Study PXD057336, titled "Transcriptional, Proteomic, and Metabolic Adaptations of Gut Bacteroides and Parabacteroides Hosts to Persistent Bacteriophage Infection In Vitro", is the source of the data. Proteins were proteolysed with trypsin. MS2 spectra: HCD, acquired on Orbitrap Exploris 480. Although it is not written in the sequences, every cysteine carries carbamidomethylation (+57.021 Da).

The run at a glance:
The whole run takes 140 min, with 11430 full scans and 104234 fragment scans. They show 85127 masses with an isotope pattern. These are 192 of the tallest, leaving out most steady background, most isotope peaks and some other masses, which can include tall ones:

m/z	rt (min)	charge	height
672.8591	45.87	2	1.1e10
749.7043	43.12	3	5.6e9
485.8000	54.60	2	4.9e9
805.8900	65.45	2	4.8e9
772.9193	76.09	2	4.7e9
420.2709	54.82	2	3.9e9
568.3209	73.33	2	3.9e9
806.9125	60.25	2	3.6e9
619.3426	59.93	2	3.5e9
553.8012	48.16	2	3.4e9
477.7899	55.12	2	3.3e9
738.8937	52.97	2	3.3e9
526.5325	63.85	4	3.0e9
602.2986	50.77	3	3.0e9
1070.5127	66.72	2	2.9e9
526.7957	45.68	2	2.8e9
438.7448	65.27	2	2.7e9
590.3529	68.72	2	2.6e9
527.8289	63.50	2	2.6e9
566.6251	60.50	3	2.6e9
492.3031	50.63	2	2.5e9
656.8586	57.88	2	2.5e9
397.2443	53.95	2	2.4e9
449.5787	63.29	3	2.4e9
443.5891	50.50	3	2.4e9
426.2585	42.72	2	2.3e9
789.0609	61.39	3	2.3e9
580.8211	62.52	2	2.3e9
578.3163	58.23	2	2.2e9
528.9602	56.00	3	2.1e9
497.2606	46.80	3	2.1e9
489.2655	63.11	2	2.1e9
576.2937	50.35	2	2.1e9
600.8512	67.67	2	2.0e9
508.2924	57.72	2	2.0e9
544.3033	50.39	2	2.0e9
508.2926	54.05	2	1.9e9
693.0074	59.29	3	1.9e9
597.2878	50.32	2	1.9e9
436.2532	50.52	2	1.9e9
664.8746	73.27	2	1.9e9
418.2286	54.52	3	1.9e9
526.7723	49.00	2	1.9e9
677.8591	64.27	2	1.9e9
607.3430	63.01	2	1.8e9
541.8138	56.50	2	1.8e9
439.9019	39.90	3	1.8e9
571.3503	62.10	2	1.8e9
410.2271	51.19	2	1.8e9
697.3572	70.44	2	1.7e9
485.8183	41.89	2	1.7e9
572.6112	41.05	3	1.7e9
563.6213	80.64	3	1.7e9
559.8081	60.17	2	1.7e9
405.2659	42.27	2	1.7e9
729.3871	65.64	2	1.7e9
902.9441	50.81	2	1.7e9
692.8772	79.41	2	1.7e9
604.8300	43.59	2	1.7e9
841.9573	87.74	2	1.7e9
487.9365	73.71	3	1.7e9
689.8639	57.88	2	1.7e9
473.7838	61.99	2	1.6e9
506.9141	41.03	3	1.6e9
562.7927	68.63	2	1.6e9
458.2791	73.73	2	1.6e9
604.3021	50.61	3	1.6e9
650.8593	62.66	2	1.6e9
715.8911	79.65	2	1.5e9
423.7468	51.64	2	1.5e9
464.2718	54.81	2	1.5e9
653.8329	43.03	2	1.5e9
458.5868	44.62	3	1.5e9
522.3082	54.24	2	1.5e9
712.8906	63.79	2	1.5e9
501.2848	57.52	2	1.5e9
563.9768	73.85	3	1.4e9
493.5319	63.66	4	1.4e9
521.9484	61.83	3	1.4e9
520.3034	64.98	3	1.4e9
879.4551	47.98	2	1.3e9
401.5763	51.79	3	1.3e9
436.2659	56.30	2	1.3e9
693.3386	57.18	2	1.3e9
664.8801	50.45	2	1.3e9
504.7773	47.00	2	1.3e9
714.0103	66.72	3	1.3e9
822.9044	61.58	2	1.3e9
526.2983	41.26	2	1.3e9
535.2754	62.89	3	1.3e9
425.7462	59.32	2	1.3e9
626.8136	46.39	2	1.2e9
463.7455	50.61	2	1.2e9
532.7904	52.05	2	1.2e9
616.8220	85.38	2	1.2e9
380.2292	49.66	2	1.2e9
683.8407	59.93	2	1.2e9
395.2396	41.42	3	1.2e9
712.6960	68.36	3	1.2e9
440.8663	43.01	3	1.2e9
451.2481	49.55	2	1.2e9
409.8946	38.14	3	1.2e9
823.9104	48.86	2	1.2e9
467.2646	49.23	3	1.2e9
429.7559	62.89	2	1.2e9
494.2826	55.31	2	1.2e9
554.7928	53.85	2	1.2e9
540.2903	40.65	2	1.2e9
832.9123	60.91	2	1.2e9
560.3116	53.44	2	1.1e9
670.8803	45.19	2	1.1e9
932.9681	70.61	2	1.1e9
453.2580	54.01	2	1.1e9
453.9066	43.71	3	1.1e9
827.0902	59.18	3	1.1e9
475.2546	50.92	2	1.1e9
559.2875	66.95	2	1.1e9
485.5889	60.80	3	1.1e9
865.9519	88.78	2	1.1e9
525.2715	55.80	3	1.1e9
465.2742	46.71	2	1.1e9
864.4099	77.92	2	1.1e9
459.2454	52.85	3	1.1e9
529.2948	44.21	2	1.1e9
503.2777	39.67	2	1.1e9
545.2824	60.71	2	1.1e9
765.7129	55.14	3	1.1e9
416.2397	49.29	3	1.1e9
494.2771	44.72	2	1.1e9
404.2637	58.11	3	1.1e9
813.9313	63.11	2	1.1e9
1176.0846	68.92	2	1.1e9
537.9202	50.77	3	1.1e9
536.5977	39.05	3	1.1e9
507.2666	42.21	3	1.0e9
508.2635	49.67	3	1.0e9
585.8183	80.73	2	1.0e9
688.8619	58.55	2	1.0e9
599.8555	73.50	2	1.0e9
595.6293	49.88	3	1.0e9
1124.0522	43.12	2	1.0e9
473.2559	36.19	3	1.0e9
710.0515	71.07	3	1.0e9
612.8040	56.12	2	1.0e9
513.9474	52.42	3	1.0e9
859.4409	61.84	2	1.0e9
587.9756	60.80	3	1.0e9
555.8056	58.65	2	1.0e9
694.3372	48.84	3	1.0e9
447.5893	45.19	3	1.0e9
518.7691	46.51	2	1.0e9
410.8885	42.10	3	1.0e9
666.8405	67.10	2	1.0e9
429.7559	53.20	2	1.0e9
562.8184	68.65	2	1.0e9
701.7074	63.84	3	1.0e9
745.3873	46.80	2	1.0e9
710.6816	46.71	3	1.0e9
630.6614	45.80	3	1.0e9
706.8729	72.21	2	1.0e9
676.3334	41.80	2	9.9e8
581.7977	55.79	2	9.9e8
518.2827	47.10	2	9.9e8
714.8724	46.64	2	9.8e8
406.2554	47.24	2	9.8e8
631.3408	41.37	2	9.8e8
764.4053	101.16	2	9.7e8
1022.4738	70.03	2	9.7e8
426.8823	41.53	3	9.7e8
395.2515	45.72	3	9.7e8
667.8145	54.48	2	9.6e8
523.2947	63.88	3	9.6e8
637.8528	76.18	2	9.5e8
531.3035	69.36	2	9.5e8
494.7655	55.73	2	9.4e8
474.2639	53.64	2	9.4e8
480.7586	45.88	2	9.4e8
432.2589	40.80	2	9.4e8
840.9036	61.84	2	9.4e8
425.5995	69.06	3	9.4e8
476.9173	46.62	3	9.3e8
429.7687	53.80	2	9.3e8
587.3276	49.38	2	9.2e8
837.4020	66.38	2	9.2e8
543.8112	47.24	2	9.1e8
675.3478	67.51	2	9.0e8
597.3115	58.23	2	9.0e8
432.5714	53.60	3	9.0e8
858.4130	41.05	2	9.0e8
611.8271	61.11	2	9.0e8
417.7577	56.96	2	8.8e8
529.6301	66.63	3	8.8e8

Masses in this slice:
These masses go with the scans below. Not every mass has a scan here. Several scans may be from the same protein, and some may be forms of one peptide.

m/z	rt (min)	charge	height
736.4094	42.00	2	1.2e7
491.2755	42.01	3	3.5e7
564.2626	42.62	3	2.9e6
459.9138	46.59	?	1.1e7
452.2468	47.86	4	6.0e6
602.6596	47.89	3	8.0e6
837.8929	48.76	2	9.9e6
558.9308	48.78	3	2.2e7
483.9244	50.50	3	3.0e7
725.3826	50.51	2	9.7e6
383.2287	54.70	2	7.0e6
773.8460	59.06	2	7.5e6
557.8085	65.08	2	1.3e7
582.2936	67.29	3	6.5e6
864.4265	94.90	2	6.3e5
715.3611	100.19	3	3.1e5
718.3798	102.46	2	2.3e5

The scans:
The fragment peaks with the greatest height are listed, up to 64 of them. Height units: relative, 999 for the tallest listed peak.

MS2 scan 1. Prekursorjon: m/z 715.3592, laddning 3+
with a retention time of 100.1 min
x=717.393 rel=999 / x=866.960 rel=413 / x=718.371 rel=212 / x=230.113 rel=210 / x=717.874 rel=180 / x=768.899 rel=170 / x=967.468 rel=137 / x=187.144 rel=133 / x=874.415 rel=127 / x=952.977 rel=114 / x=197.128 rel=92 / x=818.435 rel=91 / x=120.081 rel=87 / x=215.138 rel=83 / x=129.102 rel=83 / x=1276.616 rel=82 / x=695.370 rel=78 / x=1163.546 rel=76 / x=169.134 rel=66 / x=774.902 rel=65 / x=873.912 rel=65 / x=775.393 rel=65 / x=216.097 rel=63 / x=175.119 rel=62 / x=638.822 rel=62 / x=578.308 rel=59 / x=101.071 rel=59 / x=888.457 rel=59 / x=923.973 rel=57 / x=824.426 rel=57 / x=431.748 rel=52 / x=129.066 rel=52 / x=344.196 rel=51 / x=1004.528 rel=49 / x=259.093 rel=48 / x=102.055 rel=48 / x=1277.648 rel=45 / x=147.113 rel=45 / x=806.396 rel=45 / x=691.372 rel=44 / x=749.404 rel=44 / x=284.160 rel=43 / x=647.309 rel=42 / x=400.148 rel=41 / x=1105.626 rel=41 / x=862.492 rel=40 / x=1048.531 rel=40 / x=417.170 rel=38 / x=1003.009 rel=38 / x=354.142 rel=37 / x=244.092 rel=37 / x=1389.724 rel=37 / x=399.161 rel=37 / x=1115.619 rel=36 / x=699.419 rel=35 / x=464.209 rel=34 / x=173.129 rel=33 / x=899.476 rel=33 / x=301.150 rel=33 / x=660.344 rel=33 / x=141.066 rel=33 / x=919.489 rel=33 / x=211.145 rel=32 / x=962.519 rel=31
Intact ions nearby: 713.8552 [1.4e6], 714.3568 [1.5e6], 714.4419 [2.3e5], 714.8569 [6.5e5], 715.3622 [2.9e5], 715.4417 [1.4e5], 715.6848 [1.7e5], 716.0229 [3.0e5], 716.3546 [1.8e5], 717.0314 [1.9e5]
First choice: no reliable match

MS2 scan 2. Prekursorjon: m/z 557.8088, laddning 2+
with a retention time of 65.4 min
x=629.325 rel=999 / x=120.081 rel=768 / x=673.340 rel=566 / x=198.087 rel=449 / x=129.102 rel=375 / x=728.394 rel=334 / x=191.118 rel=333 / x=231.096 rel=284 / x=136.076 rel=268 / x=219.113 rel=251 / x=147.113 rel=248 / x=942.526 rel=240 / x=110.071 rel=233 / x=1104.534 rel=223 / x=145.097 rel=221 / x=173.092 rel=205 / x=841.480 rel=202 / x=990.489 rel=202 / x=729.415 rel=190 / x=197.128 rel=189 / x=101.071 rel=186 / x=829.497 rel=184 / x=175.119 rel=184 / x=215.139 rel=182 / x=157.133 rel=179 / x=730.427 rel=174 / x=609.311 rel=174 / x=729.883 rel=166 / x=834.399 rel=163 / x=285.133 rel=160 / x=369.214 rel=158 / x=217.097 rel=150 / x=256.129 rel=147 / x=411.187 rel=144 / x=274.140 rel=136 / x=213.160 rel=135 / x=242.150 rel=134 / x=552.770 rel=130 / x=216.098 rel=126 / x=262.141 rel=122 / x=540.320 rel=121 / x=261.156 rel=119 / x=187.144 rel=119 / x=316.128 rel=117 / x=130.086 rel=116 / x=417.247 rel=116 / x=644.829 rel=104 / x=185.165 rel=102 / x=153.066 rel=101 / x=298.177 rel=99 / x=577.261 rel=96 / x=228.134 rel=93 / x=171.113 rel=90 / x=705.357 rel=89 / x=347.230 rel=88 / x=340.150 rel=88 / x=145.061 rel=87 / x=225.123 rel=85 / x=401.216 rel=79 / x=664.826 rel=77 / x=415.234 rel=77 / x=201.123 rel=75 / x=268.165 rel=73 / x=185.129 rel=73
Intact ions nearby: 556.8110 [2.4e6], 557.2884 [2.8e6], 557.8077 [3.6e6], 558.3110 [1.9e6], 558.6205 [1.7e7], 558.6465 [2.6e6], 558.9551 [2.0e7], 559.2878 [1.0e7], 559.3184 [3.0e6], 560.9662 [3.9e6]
First choice: TATLVPDLER [99%]
Source protein: TolC family protein (DW712_19610, A0A414L316, Bacteroides intestinalis)
Peaks accounted for: 175.119 y1, 417.247 y3, 629.325 y5, 728.394 y6, 841.480 y7, 942.526 y8, 173.092 b2, 274.140 b3, 256.129 b3-H2O, 369.214 b4-H2O, 145.097 a2
Probably co-isolated: GSALGALNGVEKWEDK (3+, m/z 558.62): 145.061 b2, 147.113 y1, 216.098 b3, 262.141 y2, 577.261 y4, 705.357 y5, 834.399 y6, 990.489 y8, 1104.534 y9

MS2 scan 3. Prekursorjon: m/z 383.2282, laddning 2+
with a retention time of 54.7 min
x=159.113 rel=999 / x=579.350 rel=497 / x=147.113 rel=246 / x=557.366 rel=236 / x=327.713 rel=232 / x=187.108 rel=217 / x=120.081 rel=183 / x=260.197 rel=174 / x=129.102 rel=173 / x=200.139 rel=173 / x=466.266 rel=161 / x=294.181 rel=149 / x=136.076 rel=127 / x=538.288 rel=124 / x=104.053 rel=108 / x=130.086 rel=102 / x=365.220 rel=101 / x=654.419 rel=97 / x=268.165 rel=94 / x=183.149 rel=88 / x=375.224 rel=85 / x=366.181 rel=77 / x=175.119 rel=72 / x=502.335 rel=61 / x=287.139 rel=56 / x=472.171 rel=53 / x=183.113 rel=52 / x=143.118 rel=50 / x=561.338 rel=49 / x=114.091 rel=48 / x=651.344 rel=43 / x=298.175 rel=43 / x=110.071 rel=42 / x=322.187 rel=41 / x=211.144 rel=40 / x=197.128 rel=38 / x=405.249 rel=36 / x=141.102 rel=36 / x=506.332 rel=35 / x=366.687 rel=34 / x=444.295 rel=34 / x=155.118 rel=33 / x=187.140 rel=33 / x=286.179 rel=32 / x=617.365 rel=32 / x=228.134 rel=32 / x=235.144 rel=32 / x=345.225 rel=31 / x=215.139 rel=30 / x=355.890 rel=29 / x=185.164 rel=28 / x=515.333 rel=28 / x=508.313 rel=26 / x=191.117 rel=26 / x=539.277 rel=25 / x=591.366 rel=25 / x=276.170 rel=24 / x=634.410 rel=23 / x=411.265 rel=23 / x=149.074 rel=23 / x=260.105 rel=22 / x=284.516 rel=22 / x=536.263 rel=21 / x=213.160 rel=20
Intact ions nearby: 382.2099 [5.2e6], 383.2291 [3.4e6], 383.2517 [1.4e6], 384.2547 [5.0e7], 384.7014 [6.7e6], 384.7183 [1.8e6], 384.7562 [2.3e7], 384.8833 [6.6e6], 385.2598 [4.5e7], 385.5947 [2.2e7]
First choice: SVLTAFK [95%]
Source protein: TolC family protein (DW712_19610, A0A414L316, Bacteroides intestinalis)
Peaks accounted for: 147.113 y1, 294.181 y2, 365.220 y3, 466.266 y4, 579.350 y5, 187.108 b2, 129.102 y1-H2O, 130.086 y1-NH3, 276.170 y2-H2O, 561.338 y5-H2O, 159.113 a2, 185.164 internal VL-CO, 197.128 internal LT-H2O, 213.160 internal VL, 215.139 internal LT, 268.165 internal LTA-H2O, 286.179 internal LTA, 120.081 immonium F

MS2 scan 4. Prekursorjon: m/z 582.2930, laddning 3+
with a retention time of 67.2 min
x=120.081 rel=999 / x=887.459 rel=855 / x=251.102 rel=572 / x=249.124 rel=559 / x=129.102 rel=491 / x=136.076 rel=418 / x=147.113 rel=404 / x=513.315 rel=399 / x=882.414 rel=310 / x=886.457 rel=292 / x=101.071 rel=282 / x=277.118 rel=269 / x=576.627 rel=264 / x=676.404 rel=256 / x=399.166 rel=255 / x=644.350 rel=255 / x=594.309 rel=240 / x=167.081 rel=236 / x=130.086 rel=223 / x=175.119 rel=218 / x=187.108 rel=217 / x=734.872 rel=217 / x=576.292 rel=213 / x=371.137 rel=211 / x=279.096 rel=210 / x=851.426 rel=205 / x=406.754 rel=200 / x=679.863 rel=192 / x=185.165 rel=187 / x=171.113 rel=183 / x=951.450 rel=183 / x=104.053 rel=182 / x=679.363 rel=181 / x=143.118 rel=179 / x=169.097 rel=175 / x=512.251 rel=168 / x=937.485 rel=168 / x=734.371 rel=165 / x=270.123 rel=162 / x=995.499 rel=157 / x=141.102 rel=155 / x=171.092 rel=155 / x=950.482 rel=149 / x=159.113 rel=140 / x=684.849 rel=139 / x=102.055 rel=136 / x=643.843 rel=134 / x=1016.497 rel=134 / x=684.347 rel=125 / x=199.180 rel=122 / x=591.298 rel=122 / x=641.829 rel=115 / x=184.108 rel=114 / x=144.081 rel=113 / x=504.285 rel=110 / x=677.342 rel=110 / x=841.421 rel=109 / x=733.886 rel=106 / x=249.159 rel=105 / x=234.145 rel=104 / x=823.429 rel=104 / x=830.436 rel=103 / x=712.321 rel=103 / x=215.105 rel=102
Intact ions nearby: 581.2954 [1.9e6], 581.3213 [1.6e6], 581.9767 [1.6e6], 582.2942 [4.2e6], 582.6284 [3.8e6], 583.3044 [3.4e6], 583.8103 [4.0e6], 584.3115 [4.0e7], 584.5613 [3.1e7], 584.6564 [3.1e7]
First choice: QMQAVMEDLRPDAIK [90%]
Source protein: hydroxymethylpyrimidine kinase (thiD, A0A4Q5HB88, Bacteroides intestinalis)
Peaks accounted for: 147.113 y1, 406.754 y7++, 594.309 y10++, 643.843 y11++, 679.363 y12++, 129.102 y1-H2O, 130.086 y1-NH3, 734.872 y13-NH3++, 371.137 b3-NH3, 101.071 a1, 576.292 parent-H2O+++, 576.627 parent-NH3+++, 102.055 immonium E, 104.053 immonium M, 679.863 y12++ iso1

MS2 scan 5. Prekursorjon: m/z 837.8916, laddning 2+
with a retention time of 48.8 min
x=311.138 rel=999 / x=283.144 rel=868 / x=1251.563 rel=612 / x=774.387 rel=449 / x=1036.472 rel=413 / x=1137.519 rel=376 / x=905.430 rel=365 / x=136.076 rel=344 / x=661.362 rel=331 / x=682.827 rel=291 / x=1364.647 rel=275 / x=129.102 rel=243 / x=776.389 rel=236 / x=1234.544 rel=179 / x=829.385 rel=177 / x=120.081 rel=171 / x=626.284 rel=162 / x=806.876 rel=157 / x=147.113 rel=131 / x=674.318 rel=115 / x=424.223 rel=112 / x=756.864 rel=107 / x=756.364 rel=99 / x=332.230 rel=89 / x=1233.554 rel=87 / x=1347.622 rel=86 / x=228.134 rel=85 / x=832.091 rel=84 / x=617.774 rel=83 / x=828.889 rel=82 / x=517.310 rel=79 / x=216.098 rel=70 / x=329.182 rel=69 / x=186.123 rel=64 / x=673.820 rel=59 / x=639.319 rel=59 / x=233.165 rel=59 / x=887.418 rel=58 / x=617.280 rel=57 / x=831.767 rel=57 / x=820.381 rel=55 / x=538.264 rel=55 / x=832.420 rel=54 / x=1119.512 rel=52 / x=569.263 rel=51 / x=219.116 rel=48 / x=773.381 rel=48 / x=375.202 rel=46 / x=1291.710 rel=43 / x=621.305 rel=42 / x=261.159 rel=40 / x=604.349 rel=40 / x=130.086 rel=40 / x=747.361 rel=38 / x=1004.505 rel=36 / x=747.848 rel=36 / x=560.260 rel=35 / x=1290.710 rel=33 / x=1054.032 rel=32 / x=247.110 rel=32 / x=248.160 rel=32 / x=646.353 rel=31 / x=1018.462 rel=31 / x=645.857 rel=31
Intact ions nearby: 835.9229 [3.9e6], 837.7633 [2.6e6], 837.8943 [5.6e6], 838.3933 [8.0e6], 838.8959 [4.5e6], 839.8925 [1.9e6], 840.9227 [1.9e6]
First choice: YFINTMEDGSGQGKK [99%]
Source protein: YicC family protein (DWZ32_15665, A0A3E4IKK5, Bacteroides intestinalis)
Peaks accounted for: 147.113 y1, 332.230 y3, 517.310 y5, 661.362 y7, 776.389 y8, 905.430 y9, 1036.472 y10, 1137.519 y11, 569.263 y11++, 1251.563 y12, 626.284 y12++, 1364.647 y13, 682.827 y13++, 756.364 y14++, 311.138 b2, 424.223 b3, 538.264 b4, 639.319 b5, 129.102 y1-H2O, 130.086 y1-NH3, 887.418 y9-H2O, 1018.462 y10-H2O, 1119.512 y11-H2O, 560.260 y11-H2O++, 1233.554 y12-H2O, 1234.544 y12-NH3, 617.280 y12-H2O++, 617.774 y12-NH3++, 1347.622 y13-NH3, 673.820 y13-H2O++, 674.318 y13-NH3++, 747.361 y14-H2O++, 747.848 y14-NH3++, 621.305 b5-H2O, 283.144 a2, 828.889 parent-H2O++, 829.385 parent-NH3++, 186.123 internal GK, 216.098 internal NT, 228.134 internal IN, 233.165 internal FI-CO, 261.159 internal FI, 329.182 internal INT, 375.202 internal FIN, 120.081 immonium F, 136.076 immonium Y, 756.864 y14++ iso1

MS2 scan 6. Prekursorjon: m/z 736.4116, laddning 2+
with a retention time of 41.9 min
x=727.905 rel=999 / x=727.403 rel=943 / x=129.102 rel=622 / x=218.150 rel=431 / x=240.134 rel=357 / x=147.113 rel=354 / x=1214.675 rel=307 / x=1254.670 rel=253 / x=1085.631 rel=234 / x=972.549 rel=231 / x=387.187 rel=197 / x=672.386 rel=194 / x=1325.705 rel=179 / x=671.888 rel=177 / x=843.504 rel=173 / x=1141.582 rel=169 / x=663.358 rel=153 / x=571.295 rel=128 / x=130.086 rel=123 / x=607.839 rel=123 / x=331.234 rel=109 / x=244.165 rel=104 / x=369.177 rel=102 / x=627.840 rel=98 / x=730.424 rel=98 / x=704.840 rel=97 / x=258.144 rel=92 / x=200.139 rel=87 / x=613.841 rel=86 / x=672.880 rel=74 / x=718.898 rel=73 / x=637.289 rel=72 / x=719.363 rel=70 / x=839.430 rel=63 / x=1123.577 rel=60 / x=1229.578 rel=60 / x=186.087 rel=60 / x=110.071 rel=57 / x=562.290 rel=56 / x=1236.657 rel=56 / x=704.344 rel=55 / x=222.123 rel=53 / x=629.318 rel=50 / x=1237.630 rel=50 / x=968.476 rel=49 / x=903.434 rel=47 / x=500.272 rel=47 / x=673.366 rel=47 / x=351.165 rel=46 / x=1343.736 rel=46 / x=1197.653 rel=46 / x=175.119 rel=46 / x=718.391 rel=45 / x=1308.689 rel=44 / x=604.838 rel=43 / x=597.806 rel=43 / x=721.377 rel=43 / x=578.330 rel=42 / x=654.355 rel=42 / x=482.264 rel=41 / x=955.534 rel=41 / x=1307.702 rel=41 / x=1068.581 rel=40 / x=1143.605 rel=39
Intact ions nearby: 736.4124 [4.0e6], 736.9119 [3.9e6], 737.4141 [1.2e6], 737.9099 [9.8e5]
First choice: EKEIEIRNEIAK [99%]
Source protein: YicC family protein (DWZ32_15665, A0A3E4IKK5, Bacteroides intestinalis)
Peaks accounted for: 147.113 y1, 218.150 y2, 331.234 y3, 730.424 y6, 843.504 y7, 972.549 y8, 1085.631 y9, 1214.675 y10, 607.839 y10++, 671.888 y11++, 258.144 b2, 387.187 b3, 500.272 b4, 629.318 b5, 1141.582 b9, 571.295 b9++, 1254.670 b10, 627.840 b10++, 1325.705 b11, 663.358 b11++, 129.102 y1-H2O, 130.086 y1-NH3, 200.139 y2-H2O, 1197.653 y10-NH3, 240.134 b2-H2O, 369.177 b3-H2O, 482.264 b4-H2O, 1123.577 b9-H2O, 562.290 b9-H2O++, 1236.657 b10-H2O, 1237.630 b10-NH3, 1307.702 b11-H2O, 1308.689 b11-NH3, 654.355 b11-H2O++, 727.403 parent-H2O++, 672.386 y11++ iso1, 727.905 parent-H2O++ iso1

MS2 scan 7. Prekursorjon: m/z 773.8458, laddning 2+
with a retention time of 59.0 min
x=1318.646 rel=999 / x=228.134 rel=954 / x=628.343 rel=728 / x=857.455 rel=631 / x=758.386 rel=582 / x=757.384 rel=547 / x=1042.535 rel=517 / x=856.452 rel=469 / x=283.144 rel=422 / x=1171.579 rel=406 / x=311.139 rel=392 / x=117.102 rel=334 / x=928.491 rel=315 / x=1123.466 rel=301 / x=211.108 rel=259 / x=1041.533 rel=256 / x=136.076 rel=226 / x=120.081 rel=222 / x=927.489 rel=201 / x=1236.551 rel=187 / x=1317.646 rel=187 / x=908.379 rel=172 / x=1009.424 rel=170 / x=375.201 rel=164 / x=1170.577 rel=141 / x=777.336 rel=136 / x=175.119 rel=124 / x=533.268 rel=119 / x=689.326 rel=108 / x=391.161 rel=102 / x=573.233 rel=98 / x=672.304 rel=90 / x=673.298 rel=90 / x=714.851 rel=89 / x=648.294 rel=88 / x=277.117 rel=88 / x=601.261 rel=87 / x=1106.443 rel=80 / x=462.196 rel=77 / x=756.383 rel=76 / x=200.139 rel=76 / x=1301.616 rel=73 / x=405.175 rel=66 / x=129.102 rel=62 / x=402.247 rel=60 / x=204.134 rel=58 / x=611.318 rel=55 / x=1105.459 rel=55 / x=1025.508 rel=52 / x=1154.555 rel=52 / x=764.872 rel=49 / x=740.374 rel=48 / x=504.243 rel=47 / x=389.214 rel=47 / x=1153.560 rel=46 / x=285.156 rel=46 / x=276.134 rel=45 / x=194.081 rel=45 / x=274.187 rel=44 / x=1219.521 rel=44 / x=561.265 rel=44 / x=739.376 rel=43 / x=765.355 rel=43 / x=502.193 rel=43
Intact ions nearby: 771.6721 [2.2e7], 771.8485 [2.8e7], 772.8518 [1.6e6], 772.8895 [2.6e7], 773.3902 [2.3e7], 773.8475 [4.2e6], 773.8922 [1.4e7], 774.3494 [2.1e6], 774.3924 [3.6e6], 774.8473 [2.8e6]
Compared with scan 5, this peptide measures about 128.09 Da lighter. Recurring here: scan 5's b2. Moved by the same mass: that scan's y3 to 204.134 (y2 here), y5 to 389.214 (y4 here), y7 to 533.268 (y6 here), y8 to 648.294 (y7 here), y9 to 777.336 (y8 here).
First choice: YFINTMEDGSGQGK [99%]
Source protein: YicC family protein (DWZ32_15665, A0A3E4IKK5, Bacteroides intestinalis)
Peaks accounted for: 204.134 y2, 389.214 y4, 533.268 y6, 648.294 y7, 777.336 y8, 908.379 y9, 1009.424 y10, 1123.466 y11, 1236.551 y12, 311.139 b2, 129.102 y1-H2O, 1105.459 y11-H2O, 1106.443 y11-NH3, 1219.521 y12-NH3, 283.144 a2, 120.081 immonium F, 136.076 immonium Y
Probably co-isolated: VQFENAVEPEQVR (2+, m/z 772.89): 175.119 y1, 228.134 b2, 274.187 y2, 375.201 b3, 402.247 y3, 504.243 b4, 628.343 y5, 689.326 b6, 757.384 y6, 856.452 y7, 927.489 y8, 1041.533 y9, 1170.577 y10, 1317.646 y11

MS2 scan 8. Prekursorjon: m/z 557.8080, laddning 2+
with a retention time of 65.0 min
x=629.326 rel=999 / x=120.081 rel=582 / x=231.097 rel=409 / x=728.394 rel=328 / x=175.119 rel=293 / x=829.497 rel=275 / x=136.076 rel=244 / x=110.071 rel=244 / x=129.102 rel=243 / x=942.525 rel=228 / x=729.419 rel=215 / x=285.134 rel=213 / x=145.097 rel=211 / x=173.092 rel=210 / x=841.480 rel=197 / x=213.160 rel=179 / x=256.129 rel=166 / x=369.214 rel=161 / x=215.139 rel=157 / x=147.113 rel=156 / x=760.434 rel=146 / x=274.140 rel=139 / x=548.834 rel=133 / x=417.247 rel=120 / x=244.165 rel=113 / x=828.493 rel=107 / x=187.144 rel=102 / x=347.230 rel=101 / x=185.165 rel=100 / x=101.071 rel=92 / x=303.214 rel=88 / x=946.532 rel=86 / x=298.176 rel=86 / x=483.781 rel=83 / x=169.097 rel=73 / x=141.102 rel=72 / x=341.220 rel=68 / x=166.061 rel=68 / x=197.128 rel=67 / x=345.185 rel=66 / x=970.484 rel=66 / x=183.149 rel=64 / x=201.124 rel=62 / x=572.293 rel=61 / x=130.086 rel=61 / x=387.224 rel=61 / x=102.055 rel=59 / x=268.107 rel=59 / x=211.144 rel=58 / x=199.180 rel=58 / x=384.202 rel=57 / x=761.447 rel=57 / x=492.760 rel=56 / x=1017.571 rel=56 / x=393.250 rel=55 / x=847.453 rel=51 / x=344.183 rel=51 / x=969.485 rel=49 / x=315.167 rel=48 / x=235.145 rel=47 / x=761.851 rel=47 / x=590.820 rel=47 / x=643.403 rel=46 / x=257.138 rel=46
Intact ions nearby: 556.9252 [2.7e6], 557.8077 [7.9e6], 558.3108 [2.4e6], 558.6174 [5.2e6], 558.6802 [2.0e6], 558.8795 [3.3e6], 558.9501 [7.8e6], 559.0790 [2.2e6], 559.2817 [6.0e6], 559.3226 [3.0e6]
Same precursor as scan 2 and at about the same time. Recurring here: that scan's b2, b3, y1, y3, y5, y6, y7 and y8.
First choice: TATLVPDLER [99%]
Source protein: TolC family protein (DW712_19610, A0A414L316, Bacteroides intestinalis)
Peaks accounted for: 175.119 y1, 417.247 y3, 629.326 y5, 315.167 y5++, 728.394 y6, 841.480 y7, 942.525 y8, 173.092 b2, 274.140 b3, 387.224 b4, 256.129 b3-H2O, 369.214 b4-H2O, 145.097 a2, 102.055 immonium E

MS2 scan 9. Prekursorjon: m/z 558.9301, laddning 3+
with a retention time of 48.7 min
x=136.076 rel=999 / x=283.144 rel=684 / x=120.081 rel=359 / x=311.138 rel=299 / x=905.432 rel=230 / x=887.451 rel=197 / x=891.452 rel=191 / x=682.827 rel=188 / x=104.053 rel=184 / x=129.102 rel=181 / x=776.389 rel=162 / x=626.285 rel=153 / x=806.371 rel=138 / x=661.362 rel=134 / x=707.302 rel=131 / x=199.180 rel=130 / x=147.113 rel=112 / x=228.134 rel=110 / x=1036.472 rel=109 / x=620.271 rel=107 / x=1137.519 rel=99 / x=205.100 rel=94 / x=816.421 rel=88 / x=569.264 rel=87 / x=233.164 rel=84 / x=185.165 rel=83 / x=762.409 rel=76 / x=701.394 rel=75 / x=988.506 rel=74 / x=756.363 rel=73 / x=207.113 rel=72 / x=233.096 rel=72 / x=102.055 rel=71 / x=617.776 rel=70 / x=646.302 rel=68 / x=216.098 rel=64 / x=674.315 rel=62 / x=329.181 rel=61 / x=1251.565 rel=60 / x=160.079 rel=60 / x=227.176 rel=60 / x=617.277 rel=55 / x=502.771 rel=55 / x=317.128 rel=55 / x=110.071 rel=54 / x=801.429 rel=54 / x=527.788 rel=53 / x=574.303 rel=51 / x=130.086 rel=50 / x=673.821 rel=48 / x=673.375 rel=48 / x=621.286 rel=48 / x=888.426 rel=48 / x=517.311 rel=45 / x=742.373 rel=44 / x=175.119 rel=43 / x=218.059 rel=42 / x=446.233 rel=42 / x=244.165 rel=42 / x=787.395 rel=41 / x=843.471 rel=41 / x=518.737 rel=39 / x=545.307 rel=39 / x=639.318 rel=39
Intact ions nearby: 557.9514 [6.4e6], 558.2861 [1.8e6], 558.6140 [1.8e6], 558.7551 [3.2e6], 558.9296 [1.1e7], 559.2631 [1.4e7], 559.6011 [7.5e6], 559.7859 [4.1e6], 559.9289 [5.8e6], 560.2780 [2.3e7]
Same neutral mass as scan 5, at another charge and at about the same time. Recurring here: scan 5's y9, y10, y11, y11++, y12, y12++, y13++ and y14++.
First choice: YFINTMEDGSGQGKK [99%]
Source protein: YicC family protein (DWZ32_15665, A0A3E4IKK5, Bacteroides intestinalis)
Peaks accounted for: 147.113 y1, 517.311 y5, 661.362 y7, 776.389 y8, 905.432 y9, 1036.472 y10, 518.737 y10++, 1137.519 y11, 569.264 y11++, 1251.565 y12, 626.285 y12++, 682.827 y13++, 756.363 y14++, 311.138 b2, 639.318 b5, 129.102 y1-H2O, 130.086 y1-NH3, 617.277 y12-H2O++, 617.776 y12-NH3++, 673.821 y13-H2O++, 674.315 y13-NH3++, 283.144 a2, 205.100 internal TM-CO, 216.098 internal NT, 228.134 internal IN, 233.096 internal TM, 329.181 internal INT, 102.055 immonium E, 104.053 immonium M, 120.081 immonium F, 136.076 immonium Y

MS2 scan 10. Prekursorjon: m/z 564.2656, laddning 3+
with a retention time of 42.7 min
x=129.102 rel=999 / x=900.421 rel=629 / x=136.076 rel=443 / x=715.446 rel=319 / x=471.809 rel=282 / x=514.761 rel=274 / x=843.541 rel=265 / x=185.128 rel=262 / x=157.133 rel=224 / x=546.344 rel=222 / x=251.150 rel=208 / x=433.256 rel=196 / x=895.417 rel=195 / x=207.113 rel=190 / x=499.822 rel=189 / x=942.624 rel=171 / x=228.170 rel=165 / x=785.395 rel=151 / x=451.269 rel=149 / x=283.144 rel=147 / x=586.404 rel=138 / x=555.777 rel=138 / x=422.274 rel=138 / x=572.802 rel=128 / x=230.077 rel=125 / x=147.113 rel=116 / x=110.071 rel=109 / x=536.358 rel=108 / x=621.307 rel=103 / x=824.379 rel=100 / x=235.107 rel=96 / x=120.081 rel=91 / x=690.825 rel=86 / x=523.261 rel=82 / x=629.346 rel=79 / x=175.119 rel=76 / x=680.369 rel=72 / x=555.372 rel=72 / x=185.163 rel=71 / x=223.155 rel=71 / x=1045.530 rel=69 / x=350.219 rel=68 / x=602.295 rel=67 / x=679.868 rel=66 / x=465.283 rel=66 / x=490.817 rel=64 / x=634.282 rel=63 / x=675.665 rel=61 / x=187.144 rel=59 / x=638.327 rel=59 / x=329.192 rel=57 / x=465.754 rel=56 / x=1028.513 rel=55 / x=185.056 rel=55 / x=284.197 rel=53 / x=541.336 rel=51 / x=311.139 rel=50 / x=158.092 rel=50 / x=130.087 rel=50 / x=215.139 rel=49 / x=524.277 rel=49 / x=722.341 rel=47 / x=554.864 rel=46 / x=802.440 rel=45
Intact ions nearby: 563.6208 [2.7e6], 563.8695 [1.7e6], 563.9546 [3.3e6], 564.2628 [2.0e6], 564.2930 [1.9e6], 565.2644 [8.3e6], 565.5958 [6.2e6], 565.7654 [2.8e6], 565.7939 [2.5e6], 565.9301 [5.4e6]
Against scan 5, this peptide measures about 16.01 Da heavier. The peaks in common include scan 5's b2 and y1. Moved by the same mass, divided by the ion's charge: scan 5's y12++ to 634.282, y13++ to 690.825.
First choice: YFINTM(ox)EDGSGQGKK [60%] / none of these [40%]
Source protein: YicC family protein (DWZ32_15665, A0A3E4IKK5, Bacteroides intestinalis), if the peptide is right
Peaks accounted for: 147.113 y1, 634.282 y12++, 690.825 y13++, 311.139 b2, 129.102 y1-H2O, 130.087 y1-NH3, 621.307 b5-H2O, 283.144 a2, 120.081 immonium F, 136.076 immonium Y
Probably co-isolated: AIVKELGLRK (2+, m/z 563.87): 185.128 b2, 284.197 b3, 541.336 b5, 586.404 y5, 715.446 y6, 843.541 y7

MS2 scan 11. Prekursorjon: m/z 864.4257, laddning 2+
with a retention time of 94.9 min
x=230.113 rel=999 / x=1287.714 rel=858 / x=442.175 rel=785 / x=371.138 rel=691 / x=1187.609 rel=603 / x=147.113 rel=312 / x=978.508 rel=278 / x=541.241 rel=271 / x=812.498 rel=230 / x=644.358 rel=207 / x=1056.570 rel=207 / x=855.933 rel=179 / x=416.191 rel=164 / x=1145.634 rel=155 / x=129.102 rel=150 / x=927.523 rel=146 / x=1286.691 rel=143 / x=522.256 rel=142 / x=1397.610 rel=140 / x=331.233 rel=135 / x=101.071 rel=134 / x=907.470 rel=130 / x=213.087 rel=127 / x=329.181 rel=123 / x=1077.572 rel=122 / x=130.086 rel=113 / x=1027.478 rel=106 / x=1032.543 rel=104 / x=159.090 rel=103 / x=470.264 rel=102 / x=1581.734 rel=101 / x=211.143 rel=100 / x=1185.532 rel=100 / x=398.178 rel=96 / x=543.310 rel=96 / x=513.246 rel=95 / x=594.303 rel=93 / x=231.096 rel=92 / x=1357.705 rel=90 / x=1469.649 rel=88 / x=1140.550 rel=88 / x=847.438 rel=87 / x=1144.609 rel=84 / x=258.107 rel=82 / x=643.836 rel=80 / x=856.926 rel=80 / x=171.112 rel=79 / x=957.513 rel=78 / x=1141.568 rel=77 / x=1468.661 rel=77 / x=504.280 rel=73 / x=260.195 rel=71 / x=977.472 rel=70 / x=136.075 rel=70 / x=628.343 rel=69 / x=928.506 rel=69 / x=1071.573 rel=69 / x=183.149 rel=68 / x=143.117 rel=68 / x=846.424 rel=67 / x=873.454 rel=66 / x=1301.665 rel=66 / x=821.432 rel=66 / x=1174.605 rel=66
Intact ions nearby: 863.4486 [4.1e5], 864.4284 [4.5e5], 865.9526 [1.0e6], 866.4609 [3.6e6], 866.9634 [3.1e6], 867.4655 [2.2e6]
Compared with scan 4, this peptide measures about 17.02 Da lighter. Recurring here: that scan's y1, y10++ and y11++.
First choice: (pyro)-QMQAVMEDLRPDAIK [99%]
Source protein: hydroxymethylpyrimidine kinase (thiD, A0A4Q5HB88, Bacteroides intestinalis)
Peaks accounted for: 147.113 y1, 260.195 y2, 331.233 y3, 543.310 y5, 812.498 y7, 927.523 y8, 1056.570 y9, 1187.609 y10, 594.303 y10++, 1286.691 y11, 643.836 y11++, 1357.705 y12, 371.138 b3, 442.175 b4, 541.241 b5, 1185.532 b10, 1397.610 b12, 1468.661 b13, 1581.734 b14, 129.102 y1-H2O, 130.086 y1-NH3, 513.246 a5, 143.117 internal AV-CO, 171.112 internal AV, 213.087 internal PD, 101.071 immonium Q

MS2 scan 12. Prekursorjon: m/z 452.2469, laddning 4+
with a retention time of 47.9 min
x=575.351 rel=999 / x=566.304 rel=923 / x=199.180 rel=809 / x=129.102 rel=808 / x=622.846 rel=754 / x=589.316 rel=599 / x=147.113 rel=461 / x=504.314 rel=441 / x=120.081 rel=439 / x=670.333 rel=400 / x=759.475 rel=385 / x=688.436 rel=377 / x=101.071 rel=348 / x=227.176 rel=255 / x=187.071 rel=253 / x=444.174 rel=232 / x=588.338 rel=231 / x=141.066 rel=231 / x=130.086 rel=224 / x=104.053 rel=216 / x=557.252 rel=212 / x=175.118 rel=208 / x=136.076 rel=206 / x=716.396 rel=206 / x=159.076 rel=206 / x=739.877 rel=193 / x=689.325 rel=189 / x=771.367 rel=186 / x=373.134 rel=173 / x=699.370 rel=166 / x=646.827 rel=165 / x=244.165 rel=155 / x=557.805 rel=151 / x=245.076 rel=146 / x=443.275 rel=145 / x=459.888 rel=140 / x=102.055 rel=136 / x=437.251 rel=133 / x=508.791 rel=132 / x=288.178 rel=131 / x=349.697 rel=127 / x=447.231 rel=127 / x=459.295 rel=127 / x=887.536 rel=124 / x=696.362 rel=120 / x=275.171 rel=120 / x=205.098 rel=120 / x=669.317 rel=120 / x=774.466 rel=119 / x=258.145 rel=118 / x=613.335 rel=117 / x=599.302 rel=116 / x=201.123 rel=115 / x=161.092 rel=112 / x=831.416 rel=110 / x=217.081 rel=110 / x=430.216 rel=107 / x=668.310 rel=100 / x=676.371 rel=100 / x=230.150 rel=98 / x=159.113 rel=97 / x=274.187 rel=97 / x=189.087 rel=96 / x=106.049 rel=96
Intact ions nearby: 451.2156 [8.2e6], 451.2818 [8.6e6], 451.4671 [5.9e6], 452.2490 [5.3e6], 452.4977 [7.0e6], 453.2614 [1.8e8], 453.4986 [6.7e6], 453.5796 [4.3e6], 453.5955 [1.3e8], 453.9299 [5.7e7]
First choice: LLTSVDPYEKERVEK [90%]
Source protein: YicC family protein (DWZ32_15665, A0A3E4IKK5, Bacteroides intestinalis)
Peaks accounted for: 147.113 y1, 589.316 y9++, 646.827 y10++, 696.362 y11++, 739.877 y12++, 227.176 b2, 129.102 y1-H2O, 130.086 y1-NH3, 258.145 y2-H2O, 199.180 a2, 102.055 immonium E, 136.076 immonium Y

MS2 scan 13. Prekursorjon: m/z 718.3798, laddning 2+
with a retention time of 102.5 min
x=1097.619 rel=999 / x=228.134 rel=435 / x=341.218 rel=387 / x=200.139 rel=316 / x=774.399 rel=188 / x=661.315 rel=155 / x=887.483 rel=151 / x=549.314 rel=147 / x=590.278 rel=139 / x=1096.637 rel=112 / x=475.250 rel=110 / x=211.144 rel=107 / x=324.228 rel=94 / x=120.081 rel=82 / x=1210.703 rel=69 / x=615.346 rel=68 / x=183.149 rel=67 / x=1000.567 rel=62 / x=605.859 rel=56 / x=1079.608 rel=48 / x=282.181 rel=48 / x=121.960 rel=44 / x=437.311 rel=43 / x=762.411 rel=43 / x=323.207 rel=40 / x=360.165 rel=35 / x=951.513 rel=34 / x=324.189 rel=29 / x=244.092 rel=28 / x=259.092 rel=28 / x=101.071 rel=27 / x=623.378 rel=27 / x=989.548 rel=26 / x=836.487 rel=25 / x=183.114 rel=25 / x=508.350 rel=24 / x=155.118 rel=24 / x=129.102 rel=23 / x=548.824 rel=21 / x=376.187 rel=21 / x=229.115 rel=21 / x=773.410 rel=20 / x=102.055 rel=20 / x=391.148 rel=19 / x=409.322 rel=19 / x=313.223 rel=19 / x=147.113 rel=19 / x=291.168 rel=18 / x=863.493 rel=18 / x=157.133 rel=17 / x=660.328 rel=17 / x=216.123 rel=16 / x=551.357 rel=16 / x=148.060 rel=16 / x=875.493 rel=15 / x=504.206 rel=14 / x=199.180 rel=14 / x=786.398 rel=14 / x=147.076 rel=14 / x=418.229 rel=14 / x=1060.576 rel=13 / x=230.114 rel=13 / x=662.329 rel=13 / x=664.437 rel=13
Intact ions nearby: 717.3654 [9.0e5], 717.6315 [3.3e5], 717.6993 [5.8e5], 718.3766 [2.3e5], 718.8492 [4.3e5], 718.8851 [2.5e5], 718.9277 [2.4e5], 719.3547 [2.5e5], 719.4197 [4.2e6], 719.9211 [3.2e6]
First choice: IDFANLFPQVSGK [90%]
Source protein: TolC family protein (DW712_19610, A0A414L316, Bacteroides intestinalis)
Peaks accounted for: 147.113 y1, 291.168 y3, 615.346 y6, 762.411 y7, 875.493 y8, 989.548 y9, 1060.576 y10, 229.115 b2, 376.187 b3, 129.102 y1-H2O, 101.071 immonium Q, 120.081 immonium F

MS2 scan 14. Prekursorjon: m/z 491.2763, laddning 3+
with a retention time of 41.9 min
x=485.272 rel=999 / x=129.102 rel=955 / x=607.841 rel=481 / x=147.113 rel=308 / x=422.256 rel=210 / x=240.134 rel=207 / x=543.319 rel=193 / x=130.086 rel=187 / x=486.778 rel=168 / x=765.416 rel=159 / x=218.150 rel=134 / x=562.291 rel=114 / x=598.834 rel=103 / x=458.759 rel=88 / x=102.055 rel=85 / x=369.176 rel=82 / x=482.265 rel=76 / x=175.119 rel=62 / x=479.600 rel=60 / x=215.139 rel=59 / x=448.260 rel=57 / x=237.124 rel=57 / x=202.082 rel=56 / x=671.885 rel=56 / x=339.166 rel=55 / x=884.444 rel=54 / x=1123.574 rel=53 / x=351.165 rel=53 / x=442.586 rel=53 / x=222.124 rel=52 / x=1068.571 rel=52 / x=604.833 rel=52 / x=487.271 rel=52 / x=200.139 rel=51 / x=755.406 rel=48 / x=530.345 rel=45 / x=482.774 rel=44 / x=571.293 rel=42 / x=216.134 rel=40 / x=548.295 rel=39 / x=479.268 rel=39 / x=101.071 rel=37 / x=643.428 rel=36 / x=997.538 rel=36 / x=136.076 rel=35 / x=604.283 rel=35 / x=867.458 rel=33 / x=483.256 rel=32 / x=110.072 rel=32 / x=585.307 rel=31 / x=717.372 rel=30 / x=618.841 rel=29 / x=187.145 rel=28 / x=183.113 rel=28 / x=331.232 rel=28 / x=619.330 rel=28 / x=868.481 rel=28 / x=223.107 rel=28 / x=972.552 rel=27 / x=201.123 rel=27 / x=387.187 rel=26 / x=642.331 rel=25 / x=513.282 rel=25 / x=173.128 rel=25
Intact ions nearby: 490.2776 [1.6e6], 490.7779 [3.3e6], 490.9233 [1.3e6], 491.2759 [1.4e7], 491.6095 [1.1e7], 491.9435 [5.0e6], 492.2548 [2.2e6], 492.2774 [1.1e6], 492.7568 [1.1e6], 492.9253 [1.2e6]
Same neutral mass as scan 6, in a different charge state and at about the same time. Shared peaks include scan 6's b3, b9++, y1, y2, y3, y8, y10++ and y11++.
First choice: EKEIEIRNEIAK [99%]
Source protein: YicC family protein (DWZ32_15665, A0A3E4IKK5, Bacteroides intestinalis)
Peaks accounted for: 147.113 y1, 218.150 y2, 331.232 y3, 422.256 y7++, 972.552 y8, 486.778 y8++, 543.319 y9++, 607.841 y10++, 671.885 y11++, 448.260 y11+++, 387.187 b3, 571.293 b9++, 129.102 y1-H2O, 130.086 y1-NH3, 200.139 y2-H2O, 201.123 y2-NH3, 598.834 y10-H2O++, 240.134 b2-H2O, 369.176 b3-H2O, 482.265 b4-H2O, 1123.574 b9-H2O, 562.291 b9-H2O++, 619.330 b10-NH3++, 102.055 a1, 485.272 parent-H2O+++

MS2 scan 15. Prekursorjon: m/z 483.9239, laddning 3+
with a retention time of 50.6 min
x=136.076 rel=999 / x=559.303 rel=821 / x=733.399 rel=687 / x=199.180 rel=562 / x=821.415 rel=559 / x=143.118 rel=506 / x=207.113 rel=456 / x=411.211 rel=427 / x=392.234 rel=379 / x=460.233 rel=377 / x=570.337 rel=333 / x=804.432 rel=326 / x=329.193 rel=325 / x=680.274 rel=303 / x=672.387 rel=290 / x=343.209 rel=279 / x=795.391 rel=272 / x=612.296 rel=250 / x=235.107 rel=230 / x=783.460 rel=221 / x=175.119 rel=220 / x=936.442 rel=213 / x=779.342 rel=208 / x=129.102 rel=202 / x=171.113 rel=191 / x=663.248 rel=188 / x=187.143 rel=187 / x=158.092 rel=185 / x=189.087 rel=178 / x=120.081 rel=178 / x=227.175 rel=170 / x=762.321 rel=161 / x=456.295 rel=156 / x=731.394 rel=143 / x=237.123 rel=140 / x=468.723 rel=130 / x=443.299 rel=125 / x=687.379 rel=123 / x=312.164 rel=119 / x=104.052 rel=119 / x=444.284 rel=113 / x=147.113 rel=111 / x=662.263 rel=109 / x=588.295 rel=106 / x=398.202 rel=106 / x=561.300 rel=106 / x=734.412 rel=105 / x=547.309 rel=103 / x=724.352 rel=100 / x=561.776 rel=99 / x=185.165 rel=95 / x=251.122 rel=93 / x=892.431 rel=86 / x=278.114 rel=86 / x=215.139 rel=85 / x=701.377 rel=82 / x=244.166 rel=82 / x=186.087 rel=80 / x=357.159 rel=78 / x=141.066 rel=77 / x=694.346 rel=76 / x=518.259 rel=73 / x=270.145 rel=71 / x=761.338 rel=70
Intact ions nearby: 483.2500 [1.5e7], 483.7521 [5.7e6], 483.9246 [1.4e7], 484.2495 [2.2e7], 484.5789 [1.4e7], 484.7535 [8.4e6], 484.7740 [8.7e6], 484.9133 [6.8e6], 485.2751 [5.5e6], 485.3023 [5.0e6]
Against scan 12, this peptide measures about 356.21 Da lighter. Shared peaks include that scan's b2. Moved by the same mass, divided by the ion's charge: that scan's y9++ to 411.211 (y6++ here), y10++ to 468.723 (y7++ here), y11++ to 518.259 (y8++ here), y12++ to 561.776 (y9++ here).
First choice: LLTSVDPYEKER [99%]
Source protein: YicC family protein (DWZ32_15665, A0A3E4IKK5, Bacteroides intestinalis)
Peaks accounted for: 175.119 y1, 561.300 y4, 821.415 y6, 411.211 y6++, 936.442 y7, 468.723 y7++, 518.259 y8++, 561.776 y9++, 612.296 y10++, 227.175 b2, 158.092 y1-NH3, 199.180 a2, 136.076 immonium Y
Probably co-isolated: QHNDANVLVMPGR (3+, m/z 484.24): 329.193 y3, 460.233 y4, 559.303 y5, 672.387 y6, 680.274 b6, 779.342 b7, 892.431 b8

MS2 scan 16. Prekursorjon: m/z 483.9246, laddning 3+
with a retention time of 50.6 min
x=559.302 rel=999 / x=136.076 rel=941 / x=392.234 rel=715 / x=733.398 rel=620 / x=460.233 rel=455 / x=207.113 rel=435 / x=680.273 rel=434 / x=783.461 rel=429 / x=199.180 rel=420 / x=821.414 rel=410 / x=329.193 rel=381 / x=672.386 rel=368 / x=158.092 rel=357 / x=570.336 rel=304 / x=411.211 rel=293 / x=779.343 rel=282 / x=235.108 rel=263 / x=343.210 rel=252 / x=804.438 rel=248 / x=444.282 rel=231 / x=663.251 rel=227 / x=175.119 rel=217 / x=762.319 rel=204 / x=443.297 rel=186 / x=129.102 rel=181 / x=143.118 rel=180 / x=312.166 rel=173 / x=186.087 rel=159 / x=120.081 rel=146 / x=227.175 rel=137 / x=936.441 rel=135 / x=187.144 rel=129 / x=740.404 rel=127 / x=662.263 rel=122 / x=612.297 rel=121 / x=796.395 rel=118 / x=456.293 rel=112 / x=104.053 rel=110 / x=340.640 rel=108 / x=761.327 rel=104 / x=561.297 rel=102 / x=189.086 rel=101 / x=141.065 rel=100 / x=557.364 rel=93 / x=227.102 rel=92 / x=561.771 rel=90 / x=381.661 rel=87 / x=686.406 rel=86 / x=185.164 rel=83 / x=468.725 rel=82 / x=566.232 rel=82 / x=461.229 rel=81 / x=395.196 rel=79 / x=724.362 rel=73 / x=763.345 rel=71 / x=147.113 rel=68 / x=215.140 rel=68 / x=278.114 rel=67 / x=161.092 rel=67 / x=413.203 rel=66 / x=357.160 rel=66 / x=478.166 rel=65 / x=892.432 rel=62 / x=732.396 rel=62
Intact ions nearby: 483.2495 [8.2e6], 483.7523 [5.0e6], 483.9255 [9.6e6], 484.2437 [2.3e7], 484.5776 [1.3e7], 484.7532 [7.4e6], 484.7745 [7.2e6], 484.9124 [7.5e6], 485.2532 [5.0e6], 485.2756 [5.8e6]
Same precursor as scan 15 and at about the same time. Shared peaks include that scan's y1, y4, y6, y6++, y7, y7++, y9++ and y10++.
First choice: LLTSVDPYEKER [99%]
Source protein: YicC family protein (DWZ32_15665, A0A3E4IKK5, Bacteroides intestinalis)
Peaks accounted for: 175.119 y1, 561.297 y4, 724.362 y5, 821.414 y6, 411.211 y6++, 936.441 y7, 468.725 y7++, 561.771 y9++, 612.297 y10++, 227.175 b2, 158.092 y1-NH3, 199.180 a2, 136.076 immonium Y
Probably co-isolated: QHNDANVLVMPGR (3+, m/z 484.24): 329.193 y3, 460.233 y4, 559.302 y5, 566.232 b5, 672.386 y6, 680.273 b6, 779.343 b7, 892.432 b8

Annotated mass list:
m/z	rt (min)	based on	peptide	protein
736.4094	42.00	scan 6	EKEIEIRNEIAK	YicC family protein (A0A3E4IKK5)
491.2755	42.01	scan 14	EKEIEIRNEIAK	YicC family protein (A0A3E4IKK5)
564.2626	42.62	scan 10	YFINTM(ox)EDGSGQGKK (uncertain)	YicC family protein (A0A3E4IKK5), if the peptide is right
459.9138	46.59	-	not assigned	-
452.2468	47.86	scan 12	LLTSVDPYEKERVEK	YicC family protein (A0A3E4IKK5)
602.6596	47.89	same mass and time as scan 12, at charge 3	LLTSVDPYEKERVEK	YicC family protein (A0A3E4IKK5)
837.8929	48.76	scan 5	YFINTMEDGSGQGKK	YicC family protein (A0A3E4IKK5)
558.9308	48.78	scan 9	YFINTMEDGSGQGKK	YicC family protein (A0A3E4IKK5)
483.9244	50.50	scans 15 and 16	LLTSVDPYEKER	YicC family protein (A0A3E4IKK5)
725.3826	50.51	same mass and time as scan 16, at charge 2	LLTSVDPYEKER	YicC family protein (A0A3E4IKK5)
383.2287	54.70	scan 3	SVLTAFK	TolC family protein (A0A414L316)
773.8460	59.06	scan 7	YFINTMEDGSGQGK	YicC family protein (A0A3E4IKK5)
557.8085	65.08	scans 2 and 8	TATLVPDLER	TolC family protein (A0A414L316)
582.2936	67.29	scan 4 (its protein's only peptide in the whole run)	QMQAVMEDLRPDAIK	thiD (rests on one peptide)
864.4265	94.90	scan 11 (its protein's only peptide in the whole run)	(pyro)-QMQAVMEDLRPDAIK	thiD (rests on one peptide)
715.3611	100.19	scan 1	not assigned	-
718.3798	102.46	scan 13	IDFANLFPQVSGK	TolC family protein (A0A414L316)

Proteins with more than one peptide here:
- Scans 2, 3, 8 and 13: 3 peptides of TolC family protein (DW712_19610, A0A414L316, Bacteroides intestinalis). These scans cover residues 92-104, 225-234 and 368-374 of its 458 residues.
- Scans 5, 6, 7, 9, 12, 14, 15 and 16: 5 peptides of YicC family protein (DWZ32_15665, A0A3E4IKK5, Bacteroides intestinalis). These scans cover residues 44-55, 170-184 and 232-246 of its 292 residues. Scan 10 may belong here too.